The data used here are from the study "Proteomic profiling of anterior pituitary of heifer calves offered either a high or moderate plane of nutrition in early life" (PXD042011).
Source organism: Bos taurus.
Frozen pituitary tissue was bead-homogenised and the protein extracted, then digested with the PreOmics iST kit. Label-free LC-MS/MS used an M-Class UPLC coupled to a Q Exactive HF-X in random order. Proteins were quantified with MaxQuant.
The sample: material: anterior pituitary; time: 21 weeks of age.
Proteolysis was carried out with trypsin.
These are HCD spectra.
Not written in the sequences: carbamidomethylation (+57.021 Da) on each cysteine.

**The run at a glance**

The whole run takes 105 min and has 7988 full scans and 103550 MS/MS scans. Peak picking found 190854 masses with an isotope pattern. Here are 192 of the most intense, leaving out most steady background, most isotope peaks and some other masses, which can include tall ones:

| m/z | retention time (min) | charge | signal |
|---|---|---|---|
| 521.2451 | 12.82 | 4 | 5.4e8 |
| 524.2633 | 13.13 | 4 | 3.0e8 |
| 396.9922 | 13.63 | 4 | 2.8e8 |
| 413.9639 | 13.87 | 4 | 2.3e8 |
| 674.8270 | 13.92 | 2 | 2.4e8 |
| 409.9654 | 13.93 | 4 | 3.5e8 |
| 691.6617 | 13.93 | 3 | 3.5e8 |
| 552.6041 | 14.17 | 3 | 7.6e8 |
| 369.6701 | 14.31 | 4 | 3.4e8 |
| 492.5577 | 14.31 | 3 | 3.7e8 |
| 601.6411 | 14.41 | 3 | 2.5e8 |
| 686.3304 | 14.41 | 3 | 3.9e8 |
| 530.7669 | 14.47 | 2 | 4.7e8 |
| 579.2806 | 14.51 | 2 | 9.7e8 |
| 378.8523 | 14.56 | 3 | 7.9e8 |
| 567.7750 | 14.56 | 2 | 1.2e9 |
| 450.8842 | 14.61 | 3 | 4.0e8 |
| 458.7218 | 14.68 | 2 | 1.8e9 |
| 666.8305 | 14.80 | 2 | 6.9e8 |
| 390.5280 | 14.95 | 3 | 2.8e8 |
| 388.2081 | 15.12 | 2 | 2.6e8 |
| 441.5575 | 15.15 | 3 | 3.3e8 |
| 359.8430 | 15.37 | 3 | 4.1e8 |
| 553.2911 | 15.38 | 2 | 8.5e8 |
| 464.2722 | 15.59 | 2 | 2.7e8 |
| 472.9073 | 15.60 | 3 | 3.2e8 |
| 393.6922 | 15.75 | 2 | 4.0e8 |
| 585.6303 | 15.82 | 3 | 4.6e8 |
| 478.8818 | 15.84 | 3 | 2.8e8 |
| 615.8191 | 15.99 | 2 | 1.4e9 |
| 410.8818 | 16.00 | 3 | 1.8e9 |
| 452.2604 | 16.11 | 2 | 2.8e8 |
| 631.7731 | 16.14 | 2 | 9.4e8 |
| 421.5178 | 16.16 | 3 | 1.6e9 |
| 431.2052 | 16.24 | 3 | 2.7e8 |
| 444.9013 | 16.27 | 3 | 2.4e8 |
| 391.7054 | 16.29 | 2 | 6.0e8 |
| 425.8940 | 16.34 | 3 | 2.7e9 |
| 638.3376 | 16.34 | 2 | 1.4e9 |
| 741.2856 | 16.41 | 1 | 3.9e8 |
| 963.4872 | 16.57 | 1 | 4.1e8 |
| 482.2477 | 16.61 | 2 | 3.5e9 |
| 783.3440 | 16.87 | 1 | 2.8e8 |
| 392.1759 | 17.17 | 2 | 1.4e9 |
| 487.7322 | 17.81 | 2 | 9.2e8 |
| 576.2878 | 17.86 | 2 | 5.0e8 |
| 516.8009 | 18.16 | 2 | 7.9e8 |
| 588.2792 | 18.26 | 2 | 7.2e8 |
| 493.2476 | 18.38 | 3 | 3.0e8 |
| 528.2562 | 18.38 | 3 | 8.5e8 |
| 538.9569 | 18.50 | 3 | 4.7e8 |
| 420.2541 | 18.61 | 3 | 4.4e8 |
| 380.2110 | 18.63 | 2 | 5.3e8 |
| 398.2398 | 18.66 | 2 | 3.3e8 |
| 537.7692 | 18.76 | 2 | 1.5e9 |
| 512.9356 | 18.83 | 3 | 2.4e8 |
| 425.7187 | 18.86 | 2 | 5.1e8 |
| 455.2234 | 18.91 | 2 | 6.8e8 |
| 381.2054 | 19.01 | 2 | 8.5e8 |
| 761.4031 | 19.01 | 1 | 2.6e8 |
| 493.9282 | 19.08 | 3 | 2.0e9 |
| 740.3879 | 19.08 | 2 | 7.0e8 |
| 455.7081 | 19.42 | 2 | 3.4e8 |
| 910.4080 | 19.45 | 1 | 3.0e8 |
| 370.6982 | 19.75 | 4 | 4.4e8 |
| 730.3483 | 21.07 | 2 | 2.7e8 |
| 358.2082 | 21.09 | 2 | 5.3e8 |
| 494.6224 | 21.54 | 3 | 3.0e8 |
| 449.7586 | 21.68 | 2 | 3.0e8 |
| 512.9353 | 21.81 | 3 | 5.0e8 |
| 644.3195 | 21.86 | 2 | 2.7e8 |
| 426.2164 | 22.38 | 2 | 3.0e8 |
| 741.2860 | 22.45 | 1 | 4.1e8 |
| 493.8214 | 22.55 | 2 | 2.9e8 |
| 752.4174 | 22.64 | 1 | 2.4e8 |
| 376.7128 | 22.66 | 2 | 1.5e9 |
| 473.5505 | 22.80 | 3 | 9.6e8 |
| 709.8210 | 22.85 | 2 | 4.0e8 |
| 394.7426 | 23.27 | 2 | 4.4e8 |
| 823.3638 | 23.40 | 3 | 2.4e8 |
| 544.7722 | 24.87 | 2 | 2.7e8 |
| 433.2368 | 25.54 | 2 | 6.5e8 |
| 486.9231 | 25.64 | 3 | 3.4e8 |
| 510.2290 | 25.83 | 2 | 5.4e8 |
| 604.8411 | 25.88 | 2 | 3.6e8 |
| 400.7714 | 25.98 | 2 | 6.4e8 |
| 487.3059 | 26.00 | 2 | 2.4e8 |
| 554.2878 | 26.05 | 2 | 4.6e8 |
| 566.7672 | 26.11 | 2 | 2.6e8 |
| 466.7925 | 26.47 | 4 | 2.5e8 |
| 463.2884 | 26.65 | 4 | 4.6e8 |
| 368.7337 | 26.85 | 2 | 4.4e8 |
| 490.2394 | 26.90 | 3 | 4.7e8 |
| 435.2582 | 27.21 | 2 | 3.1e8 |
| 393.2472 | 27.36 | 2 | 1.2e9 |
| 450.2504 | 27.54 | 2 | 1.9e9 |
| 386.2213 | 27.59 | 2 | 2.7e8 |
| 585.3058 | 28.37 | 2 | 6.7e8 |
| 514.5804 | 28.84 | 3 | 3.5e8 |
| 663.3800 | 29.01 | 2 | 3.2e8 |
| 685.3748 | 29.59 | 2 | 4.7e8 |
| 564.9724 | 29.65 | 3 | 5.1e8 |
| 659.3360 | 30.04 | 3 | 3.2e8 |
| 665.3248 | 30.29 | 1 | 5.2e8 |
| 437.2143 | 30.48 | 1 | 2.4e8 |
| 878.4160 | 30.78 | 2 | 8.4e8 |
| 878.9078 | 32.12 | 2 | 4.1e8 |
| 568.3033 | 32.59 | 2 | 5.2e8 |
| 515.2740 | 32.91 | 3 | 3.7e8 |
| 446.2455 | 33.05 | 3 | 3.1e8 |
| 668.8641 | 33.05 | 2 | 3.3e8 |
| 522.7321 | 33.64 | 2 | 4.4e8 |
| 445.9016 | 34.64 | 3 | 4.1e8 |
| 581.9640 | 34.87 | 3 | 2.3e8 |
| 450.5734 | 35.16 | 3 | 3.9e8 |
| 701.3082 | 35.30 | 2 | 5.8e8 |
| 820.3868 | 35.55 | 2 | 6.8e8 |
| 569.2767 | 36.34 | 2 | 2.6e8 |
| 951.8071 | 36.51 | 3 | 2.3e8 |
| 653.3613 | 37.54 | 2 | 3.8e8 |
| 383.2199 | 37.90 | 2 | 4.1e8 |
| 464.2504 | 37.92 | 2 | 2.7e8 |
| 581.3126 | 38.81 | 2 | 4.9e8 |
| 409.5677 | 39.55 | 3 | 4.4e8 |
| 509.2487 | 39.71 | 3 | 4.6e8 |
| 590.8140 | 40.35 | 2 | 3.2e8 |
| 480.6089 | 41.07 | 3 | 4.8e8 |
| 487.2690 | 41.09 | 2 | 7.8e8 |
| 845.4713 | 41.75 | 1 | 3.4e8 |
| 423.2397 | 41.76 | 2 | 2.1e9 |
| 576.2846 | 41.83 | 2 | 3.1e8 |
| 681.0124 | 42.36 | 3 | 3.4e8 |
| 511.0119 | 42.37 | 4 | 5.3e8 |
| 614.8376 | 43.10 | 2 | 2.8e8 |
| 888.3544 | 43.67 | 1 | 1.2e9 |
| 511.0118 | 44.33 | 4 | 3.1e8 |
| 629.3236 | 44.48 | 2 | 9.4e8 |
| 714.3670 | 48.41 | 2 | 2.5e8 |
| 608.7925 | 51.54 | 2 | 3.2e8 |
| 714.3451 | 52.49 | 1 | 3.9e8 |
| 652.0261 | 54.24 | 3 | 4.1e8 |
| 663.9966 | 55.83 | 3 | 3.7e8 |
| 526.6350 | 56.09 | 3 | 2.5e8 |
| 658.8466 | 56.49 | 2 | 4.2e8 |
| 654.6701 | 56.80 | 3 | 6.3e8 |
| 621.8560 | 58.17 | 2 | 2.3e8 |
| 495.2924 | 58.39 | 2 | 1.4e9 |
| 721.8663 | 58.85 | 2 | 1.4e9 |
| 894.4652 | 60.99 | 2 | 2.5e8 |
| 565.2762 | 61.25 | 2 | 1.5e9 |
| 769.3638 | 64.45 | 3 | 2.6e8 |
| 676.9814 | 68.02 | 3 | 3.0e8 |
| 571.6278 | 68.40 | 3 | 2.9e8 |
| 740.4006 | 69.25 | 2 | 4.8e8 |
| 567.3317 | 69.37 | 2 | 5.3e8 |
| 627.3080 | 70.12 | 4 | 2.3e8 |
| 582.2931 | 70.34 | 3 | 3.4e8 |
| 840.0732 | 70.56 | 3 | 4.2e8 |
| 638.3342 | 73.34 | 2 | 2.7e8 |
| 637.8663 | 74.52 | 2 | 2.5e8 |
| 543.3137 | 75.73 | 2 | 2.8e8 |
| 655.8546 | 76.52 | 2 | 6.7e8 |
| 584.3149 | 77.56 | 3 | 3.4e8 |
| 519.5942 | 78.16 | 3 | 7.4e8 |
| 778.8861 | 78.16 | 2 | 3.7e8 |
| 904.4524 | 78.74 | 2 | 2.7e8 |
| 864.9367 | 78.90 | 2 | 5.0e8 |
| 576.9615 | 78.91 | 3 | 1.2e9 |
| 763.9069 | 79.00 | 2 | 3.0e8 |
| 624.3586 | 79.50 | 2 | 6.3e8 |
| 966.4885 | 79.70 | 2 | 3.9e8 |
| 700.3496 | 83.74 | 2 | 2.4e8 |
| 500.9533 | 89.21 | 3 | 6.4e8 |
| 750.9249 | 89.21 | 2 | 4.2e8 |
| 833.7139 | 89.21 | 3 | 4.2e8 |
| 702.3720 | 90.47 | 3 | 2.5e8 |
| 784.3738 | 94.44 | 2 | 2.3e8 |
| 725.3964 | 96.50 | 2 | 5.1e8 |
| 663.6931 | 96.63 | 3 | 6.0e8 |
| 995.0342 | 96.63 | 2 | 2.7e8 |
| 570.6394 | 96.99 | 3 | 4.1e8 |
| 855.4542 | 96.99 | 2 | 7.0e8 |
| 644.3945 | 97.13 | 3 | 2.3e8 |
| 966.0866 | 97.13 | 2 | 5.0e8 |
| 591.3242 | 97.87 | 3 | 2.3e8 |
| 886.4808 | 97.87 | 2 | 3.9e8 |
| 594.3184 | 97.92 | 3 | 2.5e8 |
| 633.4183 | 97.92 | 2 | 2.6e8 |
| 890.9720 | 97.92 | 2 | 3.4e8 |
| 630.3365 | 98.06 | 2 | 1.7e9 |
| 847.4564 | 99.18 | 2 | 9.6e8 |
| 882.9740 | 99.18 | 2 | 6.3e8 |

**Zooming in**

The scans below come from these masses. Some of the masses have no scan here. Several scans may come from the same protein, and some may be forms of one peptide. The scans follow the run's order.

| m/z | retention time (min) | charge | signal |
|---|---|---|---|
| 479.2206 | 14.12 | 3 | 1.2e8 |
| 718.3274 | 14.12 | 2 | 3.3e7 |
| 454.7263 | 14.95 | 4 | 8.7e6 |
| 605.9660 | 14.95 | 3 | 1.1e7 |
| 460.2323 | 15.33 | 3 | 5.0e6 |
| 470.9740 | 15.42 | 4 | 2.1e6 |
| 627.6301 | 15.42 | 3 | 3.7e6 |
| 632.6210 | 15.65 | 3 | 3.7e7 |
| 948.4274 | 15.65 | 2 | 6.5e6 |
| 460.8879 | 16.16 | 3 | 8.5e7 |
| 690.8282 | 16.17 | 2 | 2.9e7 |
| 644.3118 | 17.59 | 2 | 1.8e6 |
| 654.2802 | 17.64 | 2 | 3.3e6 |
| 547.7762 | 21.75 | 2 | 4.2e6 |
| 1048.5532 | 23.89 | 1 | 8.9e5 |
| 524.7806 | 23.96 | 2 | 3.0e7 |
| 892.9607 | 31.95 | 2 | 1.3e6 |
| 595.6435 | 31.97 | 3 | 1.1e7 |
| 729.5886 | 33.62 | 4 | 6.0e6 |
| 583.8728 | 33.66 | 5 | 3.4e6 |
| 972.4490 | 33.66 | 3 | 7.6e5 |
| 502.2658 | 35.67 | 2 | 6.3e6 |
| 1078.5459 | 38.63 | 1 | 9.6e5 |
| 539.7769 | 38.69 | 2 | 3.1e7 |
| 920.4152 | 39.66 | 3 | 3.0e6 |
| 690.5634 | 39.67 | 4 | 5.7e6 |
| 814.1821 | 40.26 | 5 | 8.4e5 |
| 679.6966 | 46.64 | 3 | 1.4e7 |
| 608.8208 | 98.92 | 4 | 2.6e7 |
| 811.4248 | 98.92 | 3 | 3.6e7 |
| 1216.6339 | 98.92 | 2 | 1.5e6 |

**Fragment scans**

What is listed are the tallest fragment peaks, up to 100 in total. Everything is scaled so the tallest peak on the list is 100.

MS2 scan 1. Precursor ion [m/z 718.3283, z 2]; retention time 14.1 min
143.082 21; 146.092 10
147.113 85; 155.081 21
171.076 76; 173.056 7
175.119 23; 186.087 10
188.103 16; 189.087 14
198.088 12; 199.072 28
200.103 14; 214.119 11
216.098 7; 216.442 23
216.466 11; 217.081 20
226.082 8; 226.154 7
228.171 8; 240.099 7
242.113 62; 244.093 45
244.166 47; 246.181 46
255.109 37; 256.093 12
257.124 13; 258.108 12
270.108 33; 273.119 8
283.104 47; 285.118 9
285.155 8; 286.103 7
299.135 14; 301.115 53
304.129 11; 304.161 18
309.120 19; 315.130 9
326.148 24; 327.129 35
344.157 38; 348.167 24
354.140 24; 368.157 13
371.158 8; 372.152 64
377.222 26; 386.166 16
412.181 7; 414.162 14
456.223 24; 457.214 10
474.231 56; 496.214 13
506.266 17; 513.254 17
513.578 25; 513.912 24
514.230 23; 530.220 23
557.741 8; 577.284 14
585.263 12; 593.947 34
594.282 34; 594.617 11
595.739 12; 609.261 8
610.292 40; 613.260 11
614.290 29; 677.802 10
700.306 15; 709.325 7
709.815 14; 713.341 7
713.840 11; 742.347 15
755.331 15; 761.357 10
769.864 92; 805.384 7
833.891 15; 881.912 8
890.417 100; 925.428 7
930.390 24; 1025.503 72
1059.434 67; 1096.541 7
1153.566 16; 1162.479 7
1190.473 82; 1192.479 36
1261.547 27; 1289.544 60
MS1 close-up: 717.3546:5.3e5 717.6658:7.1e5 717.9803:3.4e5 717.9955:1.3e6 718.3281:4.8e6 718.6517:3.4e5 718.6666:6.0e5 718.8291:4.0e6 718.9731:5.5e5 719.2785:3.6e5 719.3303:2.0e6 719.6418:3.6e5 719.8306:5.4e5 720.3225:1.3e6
Candidates:
  SEGQNREEEMVK [90%]
From: Secretogranin-1 (CHGB, P23389)
Fragment ions: {"147.113": "y1", "189.087": "a2", "199.072": "b2-H2O", "217.081": "b2", "228.171": "y2-H2O", "246.181": "y2", "256.093": "b3-H2O", "315.130": "internal EGQ", "377.222": "y3", "506.266": "y4", "530.220": "b9++", "595.739": "b10++", "610.292": "y10++", "709.325": "prec-H2O++", "709.815": "prec-NH3++", "930.390": "b8", "1059.434": "b9", "1162.479": "a10", "1190.473": "b10", "1261.547": "a11", "1289.544": "b11"}

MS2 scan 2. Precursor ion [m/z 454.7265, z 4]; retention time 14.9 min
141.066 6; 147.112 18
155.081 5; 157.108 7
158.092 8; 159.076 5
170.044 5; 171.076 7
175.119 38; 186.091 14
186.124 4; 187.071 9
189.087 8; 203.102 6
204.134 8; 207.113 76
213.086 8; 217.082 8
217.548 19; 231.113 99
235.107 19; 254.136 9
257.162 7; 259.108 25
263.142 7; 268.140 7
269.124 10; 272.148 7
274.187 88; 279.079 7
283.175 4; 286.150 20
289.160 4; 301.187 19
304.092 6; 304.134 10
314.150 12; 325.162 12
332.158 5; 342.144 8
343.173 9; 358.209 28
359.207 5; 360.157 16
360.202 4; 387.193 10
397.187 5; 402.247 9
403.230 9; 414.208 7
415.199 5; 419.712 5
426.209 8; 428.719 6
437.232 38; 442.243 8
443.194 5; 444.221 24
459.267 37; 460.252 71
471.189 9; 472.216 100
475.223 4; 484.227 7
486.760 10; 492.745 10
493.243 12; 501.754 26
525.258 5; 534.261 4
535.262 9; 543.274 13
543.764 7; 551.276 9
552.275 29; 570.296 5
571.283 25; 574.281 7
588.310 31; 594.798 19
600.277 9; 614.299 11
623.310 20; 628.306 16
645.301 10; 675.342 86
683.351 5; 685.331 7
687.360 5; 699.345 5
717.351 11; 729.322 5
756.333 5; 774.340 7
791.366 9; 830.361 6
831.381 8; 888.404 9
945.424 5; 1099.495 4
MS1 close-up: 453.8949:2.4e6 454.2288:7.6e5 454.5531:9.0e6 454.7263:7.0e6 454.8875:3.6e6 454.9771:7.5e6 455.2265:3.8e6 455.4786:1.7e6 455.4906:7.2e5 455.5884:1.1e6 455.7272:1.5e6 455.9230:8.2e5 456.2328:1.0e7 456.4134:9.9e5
Candidates:
  ERGEVGSEERLSEGPGK [99%]
From: Secretogranin-1 (CHGB, P23389)
Fragment ions: {"147.112": "y1", "186.124": "y2-H2O", "204.134": "y2", "268.140": "b2-H2O", "269.124": "b2-NH3", "283.175": "y3-H2O", "286.150": "b2", "301.187": "y3", "325.162": "b3-H2O", "343.173": "b3", "358.209": "y4", "442.243": "internal RGEV", "444.221": "a4", "472.216": "b4", "486.760": "y9++", "551.276": "y10++", "571.283": "b5", "574.281": "y6", "594.798": "y11++", "614.299": "y12-H2O++", "623.310": "y12++", "628.306": "b6", "687.360": "y7"}

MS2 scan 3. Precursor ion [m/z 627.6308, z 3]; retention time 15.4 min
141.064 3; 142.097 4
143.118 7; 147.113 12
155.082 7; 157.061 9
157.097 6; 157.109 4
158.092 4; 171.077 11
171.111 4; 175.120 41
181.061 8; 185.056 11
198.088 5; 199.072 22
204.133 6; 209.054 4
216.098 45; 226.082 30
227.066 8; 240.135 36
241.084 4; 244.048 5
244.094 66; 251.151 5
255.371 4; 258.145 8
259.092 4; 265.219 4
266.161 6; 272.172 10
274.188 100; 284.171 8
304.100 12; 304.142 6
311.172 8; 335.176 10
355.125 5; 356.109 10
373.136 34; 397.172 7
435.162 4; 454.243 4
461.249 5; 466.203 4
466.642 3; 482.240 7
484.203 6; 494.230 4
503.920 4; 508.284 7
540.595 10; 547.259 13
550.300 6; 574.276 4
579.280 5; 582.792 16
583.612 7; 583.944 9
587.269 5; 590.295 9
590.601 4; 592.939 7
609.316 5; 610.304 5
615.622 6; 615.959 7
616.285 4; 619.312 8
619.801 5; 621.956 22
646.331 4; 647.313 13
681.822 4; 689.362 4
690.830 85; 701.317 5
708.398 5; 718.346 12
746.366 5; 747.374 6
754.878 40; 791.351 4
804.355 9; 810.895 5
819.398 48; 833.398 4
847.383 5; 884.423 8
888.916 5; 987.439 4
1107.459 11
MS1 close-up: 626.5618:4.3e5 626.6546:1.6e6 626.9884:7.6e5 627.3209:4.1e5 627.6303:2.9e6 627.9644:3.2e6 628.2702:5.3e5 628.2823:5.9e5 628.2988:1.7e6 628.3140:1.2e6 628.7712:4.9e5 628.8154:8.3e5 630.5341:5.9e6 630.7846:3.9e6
Candidates:
  NEEKSENENTRFEVR [99%]
From: Secretogranin-1 (CHGB, P23389)
Fragment ions: {"157.109": "y1-H2O", "158.092": "y1-NH3", "175.120": "y1", "216.098": "a2", "226.082": "b2-H2O", "227.066": "b2-NH3", "240.135": "internal EK-H2O", "241.084": "internal EE-H2O", "244.094": "b2", "258.145": "internal EK", "259.092": "internal EE", "274.188": "y2", "355.125": "b3-H2O", "356.109": "b3-NH3", "373.136": "b3", "461.249": "y7++", "484.203": "b4-NH3", "550.300": "y4", "574.276": "y9-NH3++", "582.792": "y9++", "621.956": "prec-NH3+++", "647.313": "y10++", "681.822": "y11-H2O++", "690.830": "y11++", "746.366": "y12-NH3++", "754.878": "y12++", "804.355": "b13++", "819.398": "y13++"}

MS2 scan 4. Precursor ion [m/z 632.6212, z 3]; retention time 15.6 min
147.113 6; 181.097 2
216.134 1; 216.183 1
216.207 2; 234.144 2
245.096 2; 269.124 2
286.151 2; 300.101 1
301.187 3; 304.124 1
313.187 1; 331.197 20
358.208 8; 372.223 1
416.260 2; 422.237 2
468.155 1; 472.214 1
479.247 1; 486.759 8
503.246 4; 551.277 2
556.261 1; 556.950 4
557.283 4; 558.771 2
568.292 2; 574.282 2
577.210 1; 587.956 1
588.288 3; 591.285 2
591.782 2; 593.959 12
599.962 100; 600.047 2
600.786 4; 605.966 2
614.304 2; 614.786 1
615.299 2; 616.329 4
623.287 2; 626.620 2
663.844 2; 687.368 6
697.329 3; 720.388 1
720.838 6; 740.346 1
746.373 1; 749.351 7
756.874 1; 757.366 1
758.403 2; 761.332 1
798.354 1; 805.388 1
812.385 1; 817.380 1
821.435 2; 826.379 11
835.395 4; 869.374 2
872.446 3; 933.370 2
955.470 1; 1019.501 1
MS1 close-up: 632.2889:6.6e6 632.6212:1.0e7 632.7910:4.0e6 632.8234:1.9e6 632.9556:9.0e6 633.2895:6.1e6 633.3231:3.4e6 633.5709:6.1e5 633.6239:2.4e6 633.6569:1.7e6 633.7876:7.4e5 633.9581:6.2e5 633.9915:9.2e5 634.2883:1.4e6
Against scan 2, the neutral mass is about 79.96 Da heavier. Shared peaks include that scan's b4, y1, y3, y4, y6, y7, y9++ and y10++.
Candidates:
  ERGEVGS[Phospho]EERLSEGPGK [95%]
From: Secretogranin-1 (CHGB, P23389)
Fragment ions: {"147.113": "y1", "269.124": "b2-NH3", "286.151": "b2", "301.187": "y3", "358.208": "y4", "422.237": "y8++", "472.214": "b4", "486.759": "y9++", "551.277": "y10++", "556.261": "b10-H3PO4++", "574.282": "y6", "599.962": "prec-H3PO4+++", "614.304": "y12-H3PO4++", "626.620": "prec-H2O+++", "687.368": "y7", "697.329": "b7-H3PO4", "720.838": "b13-H3PO4++", "749.351": "b14-H3PO4++", "756.874": "y15-H3PO4++"}

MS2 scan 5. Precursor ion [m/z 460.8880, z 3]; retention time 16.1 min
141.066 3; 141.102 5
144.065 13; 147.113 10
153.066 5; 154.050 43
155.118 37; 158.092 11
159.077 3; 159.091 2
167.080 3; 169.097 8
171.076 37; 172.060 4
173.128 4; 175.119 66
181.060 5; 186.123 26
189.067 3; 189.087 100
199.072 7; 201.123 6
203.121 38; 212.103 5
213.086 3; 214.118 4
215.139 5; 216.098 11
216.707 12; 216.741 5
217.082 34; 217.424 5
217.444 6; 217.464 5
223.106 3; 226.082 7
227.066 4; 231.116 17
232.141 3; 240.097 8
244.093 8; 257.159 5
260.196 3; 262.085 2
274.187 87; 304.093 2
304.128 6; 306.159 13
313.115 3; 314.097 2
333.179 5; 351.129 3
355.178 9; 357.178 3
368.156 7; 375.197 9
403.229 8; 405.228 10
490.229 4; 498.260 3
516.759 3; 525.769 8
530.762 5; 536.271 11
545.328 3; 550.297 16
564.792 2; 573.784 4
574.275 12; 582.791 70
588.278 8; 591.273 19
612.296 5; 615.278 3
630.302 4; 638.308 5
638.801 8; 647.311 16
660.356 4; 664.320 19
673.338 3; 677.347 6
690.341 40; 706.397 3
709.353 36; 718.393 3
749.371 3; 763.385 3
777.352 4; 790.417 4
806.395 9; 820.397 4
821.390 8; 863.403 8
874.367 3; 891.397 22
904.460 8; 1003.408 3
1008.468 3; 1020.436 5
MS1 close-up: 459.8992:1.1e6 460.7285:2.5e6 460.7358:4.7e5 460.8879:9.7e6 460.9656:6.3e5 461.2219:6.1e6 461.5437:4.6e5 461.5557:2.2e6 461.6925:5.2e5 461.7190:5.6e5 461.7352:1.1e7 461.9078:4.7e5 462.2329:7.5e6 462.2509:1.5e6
Against scan 3, the neutral mass is about 500.23 Da lighter. Recurring here: scan 3's y1, y2, y4, y9++ and y10++.
Candidates:
  SENENTRFEVR [99%]
From: Secretogranin-1 (CHGB, P23389)
Fragment ions: {"158.092": "y1-NH3", "175.119": "y1", "189.087": "a2", "199.072": "b2-H2O", "216.098": "internal NT", "217.082": "b2", "226.082": "internal EN-H2O", "244.093": "internal EN", "257.159": "y2-NH3", "274.187": "y2", "313.115": "b3-H2O", "314.097": "b3-NH3", "403.229": "y3", "516.759": "y8-H2O++", "525.769": "y8++", "550.297": "y4", "573.784": "y9-H2O++", "574.275": "y9-NH3++", "582.791": "y9++", "638.308": "y10-H2O++", "638.801": "y10-NH3++", "647.311": "y10++", "706.397": "y5", "790.417": "y6-NH3", "904.460": "y7-NH3"}

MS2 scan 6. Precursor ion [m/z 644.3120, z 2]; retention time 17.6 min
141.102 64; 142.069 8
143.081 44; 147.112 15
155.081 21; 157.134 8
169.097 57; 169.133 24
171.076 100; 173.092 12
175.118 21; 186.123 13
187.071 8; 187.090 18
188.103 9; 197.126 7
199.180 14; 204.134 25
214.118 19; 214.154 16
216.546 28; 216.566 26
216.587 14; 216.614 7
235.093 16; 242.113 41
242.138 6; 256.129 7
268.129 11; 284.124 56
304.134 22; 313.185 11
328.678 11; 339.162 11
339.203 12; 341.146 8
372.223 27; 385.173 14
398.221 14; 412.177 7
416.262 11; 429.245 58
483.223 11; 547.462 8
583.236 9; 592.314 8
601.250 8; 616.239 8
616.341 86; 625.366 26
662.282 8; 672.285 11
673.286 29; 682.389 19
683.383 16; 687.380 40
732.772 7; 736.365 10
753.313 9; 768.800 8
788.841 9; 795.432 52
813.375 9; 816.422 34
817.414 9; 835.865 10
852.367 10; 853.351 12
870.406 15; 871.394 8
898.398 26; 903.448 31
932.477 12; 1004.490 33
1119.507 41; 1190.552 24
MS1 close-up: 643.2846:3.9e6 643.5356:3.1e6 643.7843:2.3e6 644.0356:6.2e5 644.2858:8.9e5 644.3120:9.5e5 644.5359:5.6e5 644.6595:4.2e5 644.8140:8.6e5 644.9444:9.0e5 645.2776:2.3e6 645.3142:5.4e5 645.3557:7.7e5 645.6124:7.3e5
Candidates:
  PADTSEAPGLSSR [99%]
From: Secretogranin-1 (CHGB, P23389)
Fragment ions: {"141.102": "a2", "169.097": "b2", "175.118": "y1", "256.129": "a3", "284.124": "b3", "339.203": "internal APGL", "385.173": "b4", "583.236": "b6-H2O", "601.250": "b6", "616.341": "y6", "672.285": "b7", "687.380": "y7", "816.422": "y8", "903.448": "y9", "1004.490": "y10", "1119.507": "y11", "1190.552": "y12"}

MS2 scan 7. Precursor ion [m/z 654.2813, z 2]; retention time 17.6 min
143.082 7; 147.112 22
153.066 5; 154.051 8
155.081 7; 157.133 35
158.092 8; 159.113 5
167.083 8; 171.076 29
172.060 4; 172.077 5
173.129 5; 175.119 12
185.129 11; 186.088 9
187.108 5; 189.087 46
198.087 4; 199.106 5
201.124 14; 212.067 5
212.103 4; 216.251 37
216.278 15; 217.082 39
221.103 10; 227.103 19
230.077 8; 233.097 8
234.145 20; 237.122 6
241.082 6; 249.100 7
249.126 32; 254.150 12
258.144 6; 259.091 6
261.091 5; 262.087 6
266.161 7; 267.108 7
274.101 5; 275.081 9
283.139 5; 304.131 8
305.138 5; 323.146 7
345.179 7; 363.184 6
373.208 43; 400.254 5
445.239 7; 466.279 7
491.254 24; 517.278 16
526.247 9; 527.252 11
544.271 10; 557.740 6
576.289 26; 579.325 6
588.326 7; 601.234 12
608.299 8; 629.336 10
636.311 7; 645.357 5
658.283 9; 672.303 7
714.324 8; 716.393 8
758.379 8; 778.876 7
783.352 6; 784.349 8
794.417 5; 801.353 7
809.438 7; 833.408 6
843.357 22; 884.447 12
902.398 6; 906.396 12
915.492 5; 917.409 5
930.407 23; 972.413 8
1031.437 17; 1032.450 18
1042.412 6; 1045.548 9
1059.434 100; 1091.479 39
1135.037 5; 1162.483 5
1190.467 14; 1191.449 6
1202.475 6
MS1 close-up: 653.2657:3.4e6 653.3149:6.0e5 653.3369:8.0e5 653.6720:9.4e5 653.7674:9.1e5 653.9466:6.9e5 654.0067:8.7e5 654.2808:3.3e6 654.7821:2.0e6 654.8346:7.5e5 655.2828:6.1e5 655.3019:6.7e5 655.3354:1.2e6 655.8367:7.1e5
Against scan 1, this peptide measures about 128.09 Da lighter. Recurring here: that scan's b2, b8, b9 and b10. Moved by the same mass: that scan's y3 to 249.126 (y2 here).
Candidates:
  SEGQNREEEMV [99%]
From: Secretogranin-1 (CHGB, P23389)
Fragment ions: {"189.087": "a2", "217.082": "b2", "249.126": "y2", "274.101": "b3", "672.303": "b6", "801.353": "b7", "902.398": "a8", "906.396": "y7", "930.407": "b8", "1031.437": "a9", "1042.412": "b9-NH3", "1059.434": "b9", "1091.479": "y9", "1162.483": "a10", "1190.467": "b10"}

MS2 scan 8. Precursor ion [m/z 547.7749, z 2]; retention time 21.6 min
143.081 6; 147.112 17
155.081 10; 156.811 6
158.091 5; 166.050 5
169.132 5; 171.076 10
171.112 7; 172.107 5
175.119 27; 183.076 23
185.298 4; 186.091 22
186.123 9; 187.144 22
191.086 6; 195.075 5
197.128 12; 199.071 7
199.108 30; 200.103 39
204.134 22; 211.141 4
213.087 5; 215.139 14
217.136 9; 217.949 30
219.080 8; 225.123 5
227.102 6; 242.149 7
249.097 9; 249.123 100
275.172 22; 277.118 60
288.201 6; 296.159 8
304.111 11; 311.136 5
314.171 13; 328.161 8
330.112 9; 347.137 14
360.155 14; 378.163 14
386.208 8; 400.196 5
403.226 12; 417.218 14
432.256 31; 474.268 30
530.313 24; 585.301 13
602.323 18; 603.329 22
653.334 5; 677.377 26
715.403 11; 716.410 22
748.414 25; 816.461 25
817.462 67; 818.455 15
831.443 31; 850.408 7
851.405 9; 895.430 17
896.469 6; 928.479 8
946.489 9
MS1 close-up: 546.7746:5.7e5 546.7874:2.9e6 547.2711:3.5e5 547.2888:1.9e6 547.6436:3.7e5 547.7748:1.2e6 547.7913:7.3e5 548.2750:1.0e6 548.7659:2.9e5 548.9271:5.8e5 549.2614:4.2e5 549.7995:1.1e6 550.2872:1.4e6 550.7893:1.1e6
Candidates:
  AQM[Oxidation]AFLNQR [99%]
From: a variant or close relative of Secretogranin-1 (CHGB, P23389)
Fragment ions: {"158.091": "y1-NH3", "172.107": "a2", "175.119": "y1", "183.076": "b2-NH3", "200.103": "b2", "330.112": "b3-NH3", "347.137": "b3", "400.196": "y3-NH3", "417.218": "y3", "530.313": "y4", "677.377": "y5", "748.414": "y6", "831.443": "y7-CH4SO", "895.430": "y7"}

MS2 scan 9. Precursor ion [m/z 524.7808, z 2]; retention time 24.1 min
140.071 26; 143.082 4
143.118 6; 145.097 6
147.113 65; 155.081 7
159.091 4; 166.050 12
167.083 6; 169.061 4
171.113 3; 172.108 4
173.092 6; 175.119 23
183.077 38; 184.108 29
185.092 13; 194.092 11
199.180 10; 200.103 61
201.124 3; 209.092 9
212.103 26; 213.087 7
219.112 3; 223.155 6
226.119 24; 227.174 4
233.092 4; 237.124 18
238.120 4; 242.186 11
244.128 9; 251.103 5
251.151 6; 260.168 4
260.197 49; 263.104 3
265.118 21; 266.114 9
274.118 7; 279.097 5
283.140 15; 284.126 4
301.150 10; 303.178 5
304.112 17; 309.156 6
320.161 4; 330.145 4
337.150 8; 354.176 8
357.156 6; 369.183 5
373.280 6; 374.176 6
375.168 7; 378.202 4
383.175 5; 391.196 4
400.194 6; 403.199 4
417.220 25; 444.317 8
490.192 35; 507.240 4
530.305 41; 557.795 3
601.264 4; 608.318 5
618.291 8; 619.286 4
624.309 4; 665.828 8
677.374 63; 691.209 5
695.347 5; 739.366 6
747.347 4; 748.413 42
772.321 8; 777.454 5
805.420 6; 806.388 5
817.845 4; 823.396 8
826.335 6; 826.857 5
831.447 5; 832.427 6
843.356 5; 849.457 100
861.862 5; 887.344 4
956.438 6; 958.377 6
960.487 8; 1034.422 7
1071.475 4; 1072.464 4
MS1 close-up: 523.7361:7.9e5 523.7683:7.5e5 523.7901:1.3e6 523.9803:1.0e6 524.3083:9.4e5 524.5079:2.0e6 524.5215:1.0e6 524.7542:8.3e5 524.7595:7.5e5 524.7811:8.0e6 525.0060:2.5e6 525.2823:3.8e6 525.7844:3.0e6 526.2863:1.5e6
Candidates:
  AQTAFLNQR [99%]
From: Secretogranin-1 (CHGB, P23389)
Fragment ions: {"172.108": "a2", "175.119": "y1", "183.077": "b2-NH3", "200.103": "b2", "283.140": "b3-H2O", "284.126": "b3-NH3", "301.150": "b3", "303.178": "y2", "320.161": "internal TAF", "354.176": "b4-H2O", "400.194": "y3-NH3", "417.220": "y3", "530.305": "y4", "677.374": "y5", "748.413": "y6", "831.447": "y7-H2O", "832.427": "y7-NH3", "849.457": "y7", "960.487": "y8-NH3"}

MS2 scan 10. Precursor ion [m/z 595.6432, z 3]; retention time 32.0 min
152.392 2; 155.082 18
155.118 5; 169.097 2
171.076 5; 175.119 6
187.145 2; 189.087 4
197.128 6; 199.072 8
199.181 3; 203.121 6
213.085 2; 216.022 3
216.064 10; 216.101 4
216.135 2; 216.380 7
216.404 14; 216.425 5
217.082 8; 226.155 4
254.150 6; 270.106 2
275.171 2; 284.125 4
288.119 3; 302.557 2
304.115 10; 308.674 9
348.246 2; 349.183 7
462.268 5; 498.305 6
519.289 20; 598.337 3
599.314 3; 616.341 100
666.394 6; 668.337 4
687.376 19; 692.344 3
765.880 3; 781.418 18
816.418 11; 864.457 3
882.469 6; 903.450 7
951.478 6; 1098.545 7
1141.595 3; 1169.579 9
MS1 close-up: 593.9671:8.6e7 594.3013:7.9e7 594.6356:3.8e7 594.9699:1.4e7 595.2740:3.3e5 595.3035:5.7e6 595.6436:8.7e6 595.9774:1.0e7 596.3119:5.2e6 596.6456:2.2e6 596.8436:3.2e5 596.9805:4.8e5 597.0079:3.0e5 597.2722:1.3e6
Against scan 6, the neutral mass is about 497.30 Da heavier. Recurring here: that scan's y1, y6, y7, y8 and y9. Shifted by that mass: that scan's b2 to 666.394 (b6 here), b3 to 781.418 (b7 here), b4 to 882.469 (b8 here), b6 to 1098.545 (b10 here), b7 to 1169.579 (b11 here).
Candidates:
  LLRDPADTSEAPGLSSR [99%]
From: Secretogranin-1 (CHGB, P23389)
Fragment ions: {"155.082": "internal PG", "169.097": "internal PA", "171.076": "internal TS-H2O", "175.119": "y1", "189.087": "internal TS", "199.072": "internal DT-H2O", "199.181": "a2", "213.085": "internal DP", "217.082": "internal DT", "270.106": "internal ADT-H2O", "284.125": "internal DPA", "288.119": "internal ADT", "304.115": "internal DTS", "308.674": "y6++", "349.183": "y3", "462.268": "y4", "498.305": "b4", "519.289": "y5", "598.337": "y6-H2O", "599.314": "y6-NH3", "616.341": "y6", "666.394": "b6", "687.376": "y7", "781.418": "b7", "816.418": "y8", "864.457": "b8-H2O", "882.469": "b8", "903.450": "y9", "1098.545": "b10", "1169.579": "b11"}

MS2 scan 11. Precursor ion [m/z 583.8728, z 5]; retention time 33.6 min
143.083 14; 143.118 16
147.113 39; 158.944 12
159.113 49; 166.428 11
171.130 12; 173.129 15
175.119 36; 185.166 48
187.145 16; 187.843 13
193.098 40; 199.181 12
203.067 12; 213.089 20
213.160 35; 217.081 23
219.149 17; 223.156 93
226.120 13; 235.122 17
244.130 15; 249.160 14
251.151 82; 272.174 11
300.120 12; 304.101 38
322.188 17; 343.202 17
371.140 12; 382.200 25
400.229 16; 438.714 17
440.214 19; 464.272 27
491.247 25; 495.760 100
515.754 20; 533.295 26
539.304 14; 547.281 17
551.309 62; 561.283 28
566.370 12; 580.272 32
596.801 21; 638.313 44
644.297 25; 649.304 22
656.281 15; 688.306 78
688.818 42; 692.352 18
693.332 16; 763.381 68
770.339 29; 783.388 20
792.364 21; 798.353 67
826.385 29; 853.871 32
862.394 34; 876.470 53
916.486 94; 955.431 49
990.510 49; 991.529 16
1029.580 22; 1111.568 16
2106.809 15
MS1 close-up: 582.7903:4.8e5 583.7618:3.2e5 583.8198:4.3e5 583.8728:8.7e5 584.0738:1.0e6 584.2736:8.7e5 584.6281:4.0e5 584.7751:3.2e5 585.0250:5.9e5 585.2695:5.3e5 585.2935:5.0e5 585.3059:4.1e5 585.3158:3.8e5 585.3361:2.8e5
Candidates:
  RHGLSPDLNMAQGYSEESEEERGPAR [99%]
From: a variant or close relative of Secretogranin-1 (CHGB, P23389)
Fragment ions: {"175.119": "y1", "226.120": "internal GPA", "300.120": "internal SPD", "382.200": "b7++", "400.229": "y4", "440.214": "internal PDLN", "464.272": "b4", "495.760": "b9++", "515.754": "y9++", "533.295": "b5-H2O", "539.304": "y5-NH3", "551.309": "b5", "561.283": "b10++", "580.272": "y10++", "596.801": "b11++", "688.306": "y12++", "763.381": "b7", "798.353": "y14++", "853.871": "y15-NH3++", "862.394": "y15++", "876.470": "b8", "990.510": "b9"}

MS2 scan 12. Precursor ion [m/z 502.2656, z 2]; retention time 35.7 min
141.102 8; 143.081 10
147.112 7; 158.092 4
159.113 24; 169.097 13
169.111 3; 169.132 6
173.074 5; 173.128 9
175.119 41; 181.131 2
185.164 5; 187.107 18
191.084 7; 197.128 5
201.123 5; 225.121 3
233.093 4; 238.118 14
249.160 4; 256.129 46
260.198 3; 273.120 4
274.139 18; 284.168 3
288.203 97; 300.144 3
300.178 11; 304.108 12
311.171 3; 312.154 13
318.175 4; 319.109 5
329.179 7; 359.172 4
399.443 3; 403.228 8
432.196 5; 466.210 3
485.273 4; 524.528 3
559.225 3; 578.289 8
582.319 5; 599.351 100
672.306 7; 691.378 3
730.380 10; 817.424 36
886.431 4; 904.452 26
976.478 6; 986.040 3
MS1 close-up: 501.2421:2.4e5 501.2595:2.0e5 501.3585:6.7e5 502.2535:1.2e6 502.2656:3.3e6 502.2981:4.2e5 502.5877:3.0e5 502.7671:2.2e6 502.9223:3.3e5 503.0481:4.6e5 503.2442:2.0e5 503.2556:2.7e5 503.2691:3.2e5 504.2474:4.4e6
Candidates:
  VSSMPVDIR [99%]
From: Secretogranin-1 (CHGB, P23389)
Fragment ions: {"158.092": "y1-NH3", "159.113": "a2", "169.097": "b2-H2O", "169.132": "internal PV-CO", "175.119": "y1", "187.107": "b2", "197.128": "internal PV", "256.129": "b3-H2O", "274.139": "b3", "288.203": "y2", "300.178": "y5++", "312.154": "internal PVD", "403.228": "y3", "485.273": "y4-NH3", "582.319": "y5-NH3", "599.351": "y5", "730.380": "y6", "817.424": "y7", "904.452": "y8"}

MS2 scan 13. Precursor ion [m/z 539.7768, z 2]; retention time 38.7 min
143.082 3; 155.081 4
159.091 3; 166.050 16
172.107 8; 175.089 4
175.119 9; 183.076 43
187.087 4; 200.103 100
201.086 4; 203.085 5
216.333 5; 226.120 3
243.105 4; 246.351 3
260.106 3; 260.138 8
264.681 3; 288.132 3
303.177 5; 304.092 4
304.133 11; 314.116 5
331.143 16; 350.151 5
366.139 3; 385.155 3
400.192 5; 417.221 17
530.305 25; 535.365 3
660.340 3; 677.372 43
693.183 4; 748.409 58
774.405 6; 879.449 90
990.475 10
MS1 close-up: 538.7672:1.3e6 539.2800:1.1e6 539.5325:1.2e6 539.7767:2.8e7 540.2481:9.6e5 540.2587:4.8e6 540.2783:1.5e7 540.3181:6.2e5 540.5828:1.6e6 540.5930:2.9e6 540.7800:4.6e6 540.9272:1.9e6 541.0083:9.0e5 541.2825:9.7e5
Relative to scan 8, the neutral mass is about 16.00 Da lighter. The peaks in common include scan 8's b2, y1, y3, y4, y5 and y6. Moved by the same mass: that scan's b3 to 331.143, y7 to 879.449.
Candidates:
  AQMAFLNQR [99%]
From: a variant or close relative of Secretogranin-1 (CHGB, P23389)
Fragment ions: {"172.107": "a2", "175.089": "internal MA-CO", "175.119": "y1", "183.076": "b2-NH3", "200.103": "b2", "203.085": "internal MA", "260.106": "internal QM", "303.177": "y2", "314.116": "b3-NH3", "331.143": "b3", "350.151": "internal MAF", "385.155": "b4-NH3", "400.192": "y3-NH3", "417.221": "y3", "530.305": "y4", "660.340": "y5-NH3", "677.372": "y5", "748.409": "y6", "879.449": "y7", "990.475": "y8-NH3"}

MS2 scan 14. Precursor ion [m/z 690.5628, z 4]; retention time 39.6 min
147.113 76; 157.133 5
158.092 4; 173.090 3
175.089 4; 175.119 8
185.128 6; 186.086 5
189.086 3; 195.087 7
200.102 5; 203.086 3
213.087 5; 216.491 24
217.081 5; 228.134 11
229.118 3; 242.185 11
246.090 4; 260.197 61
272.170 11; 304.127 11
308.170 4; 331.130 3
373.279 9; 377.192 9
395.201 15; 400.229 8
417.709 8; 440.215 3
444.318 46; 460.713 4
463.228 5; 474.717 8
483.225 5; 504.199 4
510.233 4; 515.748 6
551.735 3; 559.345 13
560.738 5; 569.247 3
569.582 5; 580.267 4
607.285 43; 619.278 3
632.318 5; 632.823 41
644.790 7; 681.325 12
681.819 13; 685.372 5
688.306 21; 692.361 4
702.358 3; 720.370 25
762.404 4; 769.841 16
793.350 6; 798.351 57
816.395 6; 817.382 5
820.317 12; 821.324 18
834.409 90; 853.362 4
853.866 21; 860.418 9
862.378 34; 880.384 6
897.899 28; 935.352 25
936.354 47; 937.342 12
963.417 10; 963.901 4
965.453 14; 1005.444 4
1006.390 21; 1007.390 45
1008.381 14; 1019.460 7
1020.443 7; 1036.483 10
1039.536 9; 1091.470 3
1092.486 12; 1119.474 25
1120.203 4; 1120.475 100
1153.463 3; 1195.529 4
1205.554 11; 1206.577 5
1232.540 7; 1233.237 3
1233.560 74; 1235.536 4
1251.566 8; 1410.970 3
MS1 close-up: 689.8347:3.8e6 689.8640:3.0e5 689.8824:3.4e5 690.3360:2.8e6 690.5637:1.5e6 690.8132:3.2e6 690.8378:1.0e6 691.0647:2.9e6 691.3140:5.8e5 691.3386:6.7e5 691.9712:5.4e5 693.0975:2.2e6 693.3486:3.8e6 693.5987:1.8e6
Against scan 11, the neutral mass is about 156.11 Da lighter. Shared peaks include that scan's y1, y4, y9++, y10++, y12++, y14++ and y15++. Moved by the same mass: that scan's b4 to 308.170 (b3 here), b5 to 395.201 (b4 here), b7 to 607.285 (b6 here), b8 to 720.370 (b7 here), b9 to 834.409 (b8 here).
Candidates:
  HGLSPDLNMAQGYSEESEEERGPAR [99%]
From: a variant or close relative of Secretogranin-1 (CHGB, P23389)
Fragment ions: {"158.092": "y1-NH3", "175.119": "y1", "195.087": "b2", "308.170": "b3", "377.192": "b4-H2O", "395.201": "b4", "400.229": "y4", "417.709": "b8++", "440.215": "internal PDLN", "463.228": "y8-H2O++", "474.717": "b9-NH3++", "483.225": "b9++", "510.233": "b10-NH3++", "515.748": "y9++", "580.267": "y10++", "607.285": "b6", "644.790": "y11++", "685.372": "y6", "688.306": "y12++", "702.358": "b7-H2O", "720.370": "b7", "769.841": "y13++", "798.351": "y14++", "816.395": "b8-H2O", "817.382": "b8-NH3", "834.409": "b8", "853.362": "y15-H2O++", "853.866": "y15-NH3++", "862.378": "y15++", "897.899": "y16++", "963.417": "y17++", "965.453": "b9", "1019.460": "b10-NH3", "1020.443": "y18++", "1036.483": "b10"}

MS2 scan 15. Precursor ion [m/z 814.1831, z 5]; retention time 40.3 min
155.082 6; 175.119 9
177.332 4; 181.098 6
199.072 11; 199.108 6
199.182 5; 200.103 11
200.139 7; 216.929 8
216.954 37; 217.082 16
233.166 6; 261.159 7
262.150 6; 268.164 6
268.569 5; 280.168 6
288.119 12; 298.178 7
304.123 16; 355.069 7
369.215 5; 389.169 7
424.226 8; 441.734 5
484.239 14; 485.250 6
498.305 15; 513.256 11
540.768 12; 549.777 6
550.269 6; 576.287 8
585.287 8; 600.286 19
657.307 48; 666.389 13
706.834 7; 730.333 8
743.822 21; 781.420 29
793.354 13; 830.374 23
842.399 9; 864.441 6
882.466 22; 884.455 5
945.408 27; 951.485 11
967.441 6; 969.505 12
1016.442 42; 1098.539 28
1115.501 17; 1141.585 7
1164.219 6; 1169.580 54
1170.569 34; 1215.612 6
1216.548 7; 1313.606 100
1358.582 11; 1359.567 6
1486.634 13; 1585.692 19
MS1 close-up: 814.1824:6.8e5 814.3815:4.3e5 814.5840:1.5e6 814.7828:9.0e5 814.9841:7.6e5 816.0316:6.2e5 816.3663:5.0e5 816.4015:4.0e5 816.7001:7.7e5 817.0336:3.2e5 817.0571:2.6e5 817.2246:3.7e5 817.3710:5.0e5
Against scan 10, this peptide measures about 2281.97 Da heavier. The peaks in common include that scan's b4, b6, b7, b8, b10, b11 and y1.
Candidates:
  LLRDPADTSEAPGLSSREDSGEGDAQVPTVADTESGGHSR [90%]
From: Secretogranin-1 (CHGB, P23389)
Fragment ions: {"155.082": "internal PG", "175.119": "y1", "181.098": "internal PT-H2O", "199.072": "internal DT-H2O", "199.108": "internal PT", "199.182": "a2", "200.103": "internal AQ", "217.082": "internal DT", "262.150": "y2", "268.164": "internal PGL", "288.119": "internal ADT", "298.178": "b5++", "369.215": "internal PTVA", "389.169": "internal TSEA", "441.734": "b8++", "484.239": "internal PTVAD", "485.250": "b9++", "498.305": "b4", "513.256": "y5", "540.768": "b10-H2O++", "549.777": "b10++", "576.287": "b11-H2O++", "585.287": "b11++", "600.286": "y6", "657.307": "y13++", "666.389": "b6", "706.834": "y14++", "781.420": "b7", "830.374": "y8", "864.441": "b8-H2O", "882.466": "b8", "945.408": "y9", "951.485": "b9-H2O", "969.505": "b9", "1016.442": "y10", "1098.539": "b10", "1115.501": "y11", "1141.585": "a11", "1169.580": "b11", "1216.548": "y12", "1313.606": "y13"}

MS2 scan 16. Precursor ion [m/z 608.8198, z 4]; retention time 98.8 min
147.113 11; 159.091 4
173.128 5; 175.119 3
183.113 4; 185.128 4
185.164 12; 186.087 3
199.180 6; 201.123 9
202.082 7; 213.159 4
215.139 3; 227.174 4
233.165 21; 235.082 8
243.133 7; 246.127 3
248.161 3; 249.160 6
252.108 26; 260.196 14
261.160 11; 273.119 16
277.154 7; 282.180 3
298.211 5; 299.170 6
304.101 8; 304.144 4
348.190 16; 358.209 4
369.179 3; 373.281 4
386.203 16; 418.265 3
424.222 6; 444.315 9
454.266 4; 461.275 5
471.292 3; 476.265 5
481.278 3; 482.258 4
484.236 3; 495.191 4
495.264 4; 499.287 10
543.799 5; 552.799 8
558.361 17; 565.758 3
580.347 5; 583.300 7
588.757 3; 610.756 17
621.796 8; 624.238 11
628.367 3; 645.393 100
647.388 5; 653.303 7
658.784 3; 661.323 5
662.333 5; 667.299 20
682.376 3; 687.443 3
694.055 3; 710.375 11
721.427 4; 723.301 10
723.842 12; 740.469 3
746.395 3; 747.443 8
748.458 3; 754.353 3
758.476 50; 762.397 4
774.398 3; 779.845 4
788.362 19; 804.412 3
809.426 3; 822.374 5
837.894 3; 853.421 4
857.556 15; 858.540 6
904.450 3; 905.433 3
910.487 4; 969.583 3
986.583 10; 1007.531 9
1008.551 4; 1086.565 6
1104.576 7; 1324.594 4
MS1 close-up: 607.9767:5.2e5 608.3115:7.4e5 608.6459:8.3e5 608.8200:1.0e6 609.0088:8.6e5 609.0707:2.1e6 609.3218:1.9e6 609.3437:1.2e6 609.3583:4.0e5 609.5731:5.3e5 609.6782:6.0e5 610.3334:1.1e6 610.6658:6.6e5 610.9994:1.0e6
Candidates:
  NHNEEVVTHCIIEVLSNALLK [99%]
From: Secretogranin-1 (CHGB, P23389)
Fragment ions: {"147.113": "y1", "173.128": "internal VT-CO", "183.113": "internal VT-H2O", "185.128": "internal AL", "185.164": "internal VL-CO", "186.087": "internal NA", "199.180": "internal II-CO", "201.123": "internal VT", "202.082": "internal SN", "213.159": "internal VL", "215.139": "internal IE-CO", "227.174": "internal II", "235.082": "b2-NH3", "243.133": "internal IE", "252.108": "b2", "260.196": "y2", "273.119": "internal SNA", "298.211": "internal ALL", "299.170": "internal NAL", "373.281": "y3", "386.203": "internal LSNA", "444.315": "y4", "495.191": "b4", "558.361": "y5", "610.756": "b10++", "624.238": "b5", "628.367": "y6-NH3", "645.393": "y6", "658.784": "b11-NH3++", "667.299": "b11++", "723.301": "b6", "723.842": "b12++", "740.469": "y7-H2O", "758.476": "y7", "779.845": "b13-NH3++", "788.362": "b13++", "822.374": "b7", "837.894": "b14++", "857.556": "y8", "986.583": "y9"}

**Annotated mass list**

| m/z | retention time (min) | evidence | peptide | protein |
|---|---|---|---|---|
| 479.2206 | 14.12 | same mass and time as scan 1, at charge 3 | SEGQNREEEMVK | CHGB |
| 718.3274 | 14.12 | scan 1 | SEGQNREEEMVK | CHGB |
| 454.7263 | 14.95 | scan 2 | ERGEVGSEERLSEGPGK | CHGB |
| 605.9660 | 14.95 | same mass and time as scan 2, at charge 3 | ERGEVGSEERLSEGPGK | CHGB |
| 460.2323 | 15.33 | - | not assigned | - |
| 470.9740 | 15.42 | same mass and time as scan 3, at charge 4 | NEEKSENENTRFEVR | CHGB |
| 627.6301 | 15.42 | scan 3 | NEEKSENENTRFEVR | CHGB |
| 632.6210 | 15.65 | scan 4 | ERGEVGS[Phospho]EERLSEGPGK | CHGB |
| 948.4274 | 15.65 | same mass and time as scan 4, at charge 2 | ERGEVGS[Phospho]EERLSEGPGK | CHGB |
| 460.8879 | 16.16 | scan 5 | SENENTRFEVR | CHGB |
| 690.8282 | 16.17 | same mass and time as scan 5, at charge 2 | SENENTRFEVR | CHGB |
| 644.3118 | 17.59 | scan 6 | PADTSEAPGLSSR | CHGB |
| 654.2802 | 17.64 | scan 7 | SEGQNREEEMV | CHGB |
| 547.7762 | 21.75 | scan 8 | AQM[Oxidation]AFLNQR | a variant or close relative of CHGB |
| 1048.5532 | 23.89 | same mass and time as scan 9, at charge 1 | AQTAFLNQR | CHGB |
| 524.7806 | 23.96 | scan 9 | AQTAFLNQR | CHGB |
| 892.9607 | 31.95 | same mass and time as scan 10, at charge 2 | LLRDPADTSEAPGLSSR | CHGB |
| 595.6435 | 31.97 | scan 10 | LLRDPADTSEAPGLSSR | CHGB |
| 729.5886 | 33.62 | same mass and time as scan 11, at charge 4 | RHGLSPDLNMAQGYSEESEEERGPAR | a variant or close relative of CHGB |
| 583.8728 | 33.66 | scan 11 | RHGLSPDLNMAQGYSEESEEERGPAR | a variant or close relative of CHGB |
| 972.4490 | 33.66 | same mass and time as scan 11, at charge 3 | RHGLSPDLNMAQGYSEESEEERGPAR | a variant or close relative of CHGB |
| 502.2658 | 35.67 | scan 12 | VSSMPVDIR | CHGB |
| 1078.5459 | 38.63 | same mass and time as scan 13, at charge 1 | AQMAFLNQR | a variant or close relative of CHGB |
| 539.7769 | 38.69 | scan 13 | AQMAFLNQR | a variant or close relative of CHGB |
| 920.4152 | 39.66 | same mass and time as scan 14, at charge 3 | HGLSPDLNMAQGYSEESEEERGPAR | a variant or close relative of CHGB |
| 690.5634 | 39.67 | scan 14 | HGLSPDLNMAQGYSEESEEERGPAR | a variant or close relative of CHGB |
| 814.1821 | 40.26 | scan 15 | LLRDPADTSEAPGLSSREDSGEGDAQVPTVADTESGGHSR | CHGB |
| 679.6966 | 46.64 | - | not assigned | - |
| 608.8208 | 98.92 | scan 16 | NHNEEVVTHCIIEVLSNALLK | CHGB |
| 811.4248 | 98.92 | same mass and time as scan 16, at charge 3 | NHNEEVVTHCIIEVLSNALLK | CHGB |
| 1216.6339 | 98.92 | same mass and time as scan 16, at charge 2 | NHNEEVVTHCIIEVLSNALLK | CHGB |

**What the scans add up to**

- Scans 1, 2, 3, 4, 5, 6, 7, 8, 9, 10, 11, 12, 13, 14, 15 and 16: 14 peptides of Secretogranin-1 (CHGB, P23389) or of its close relatives.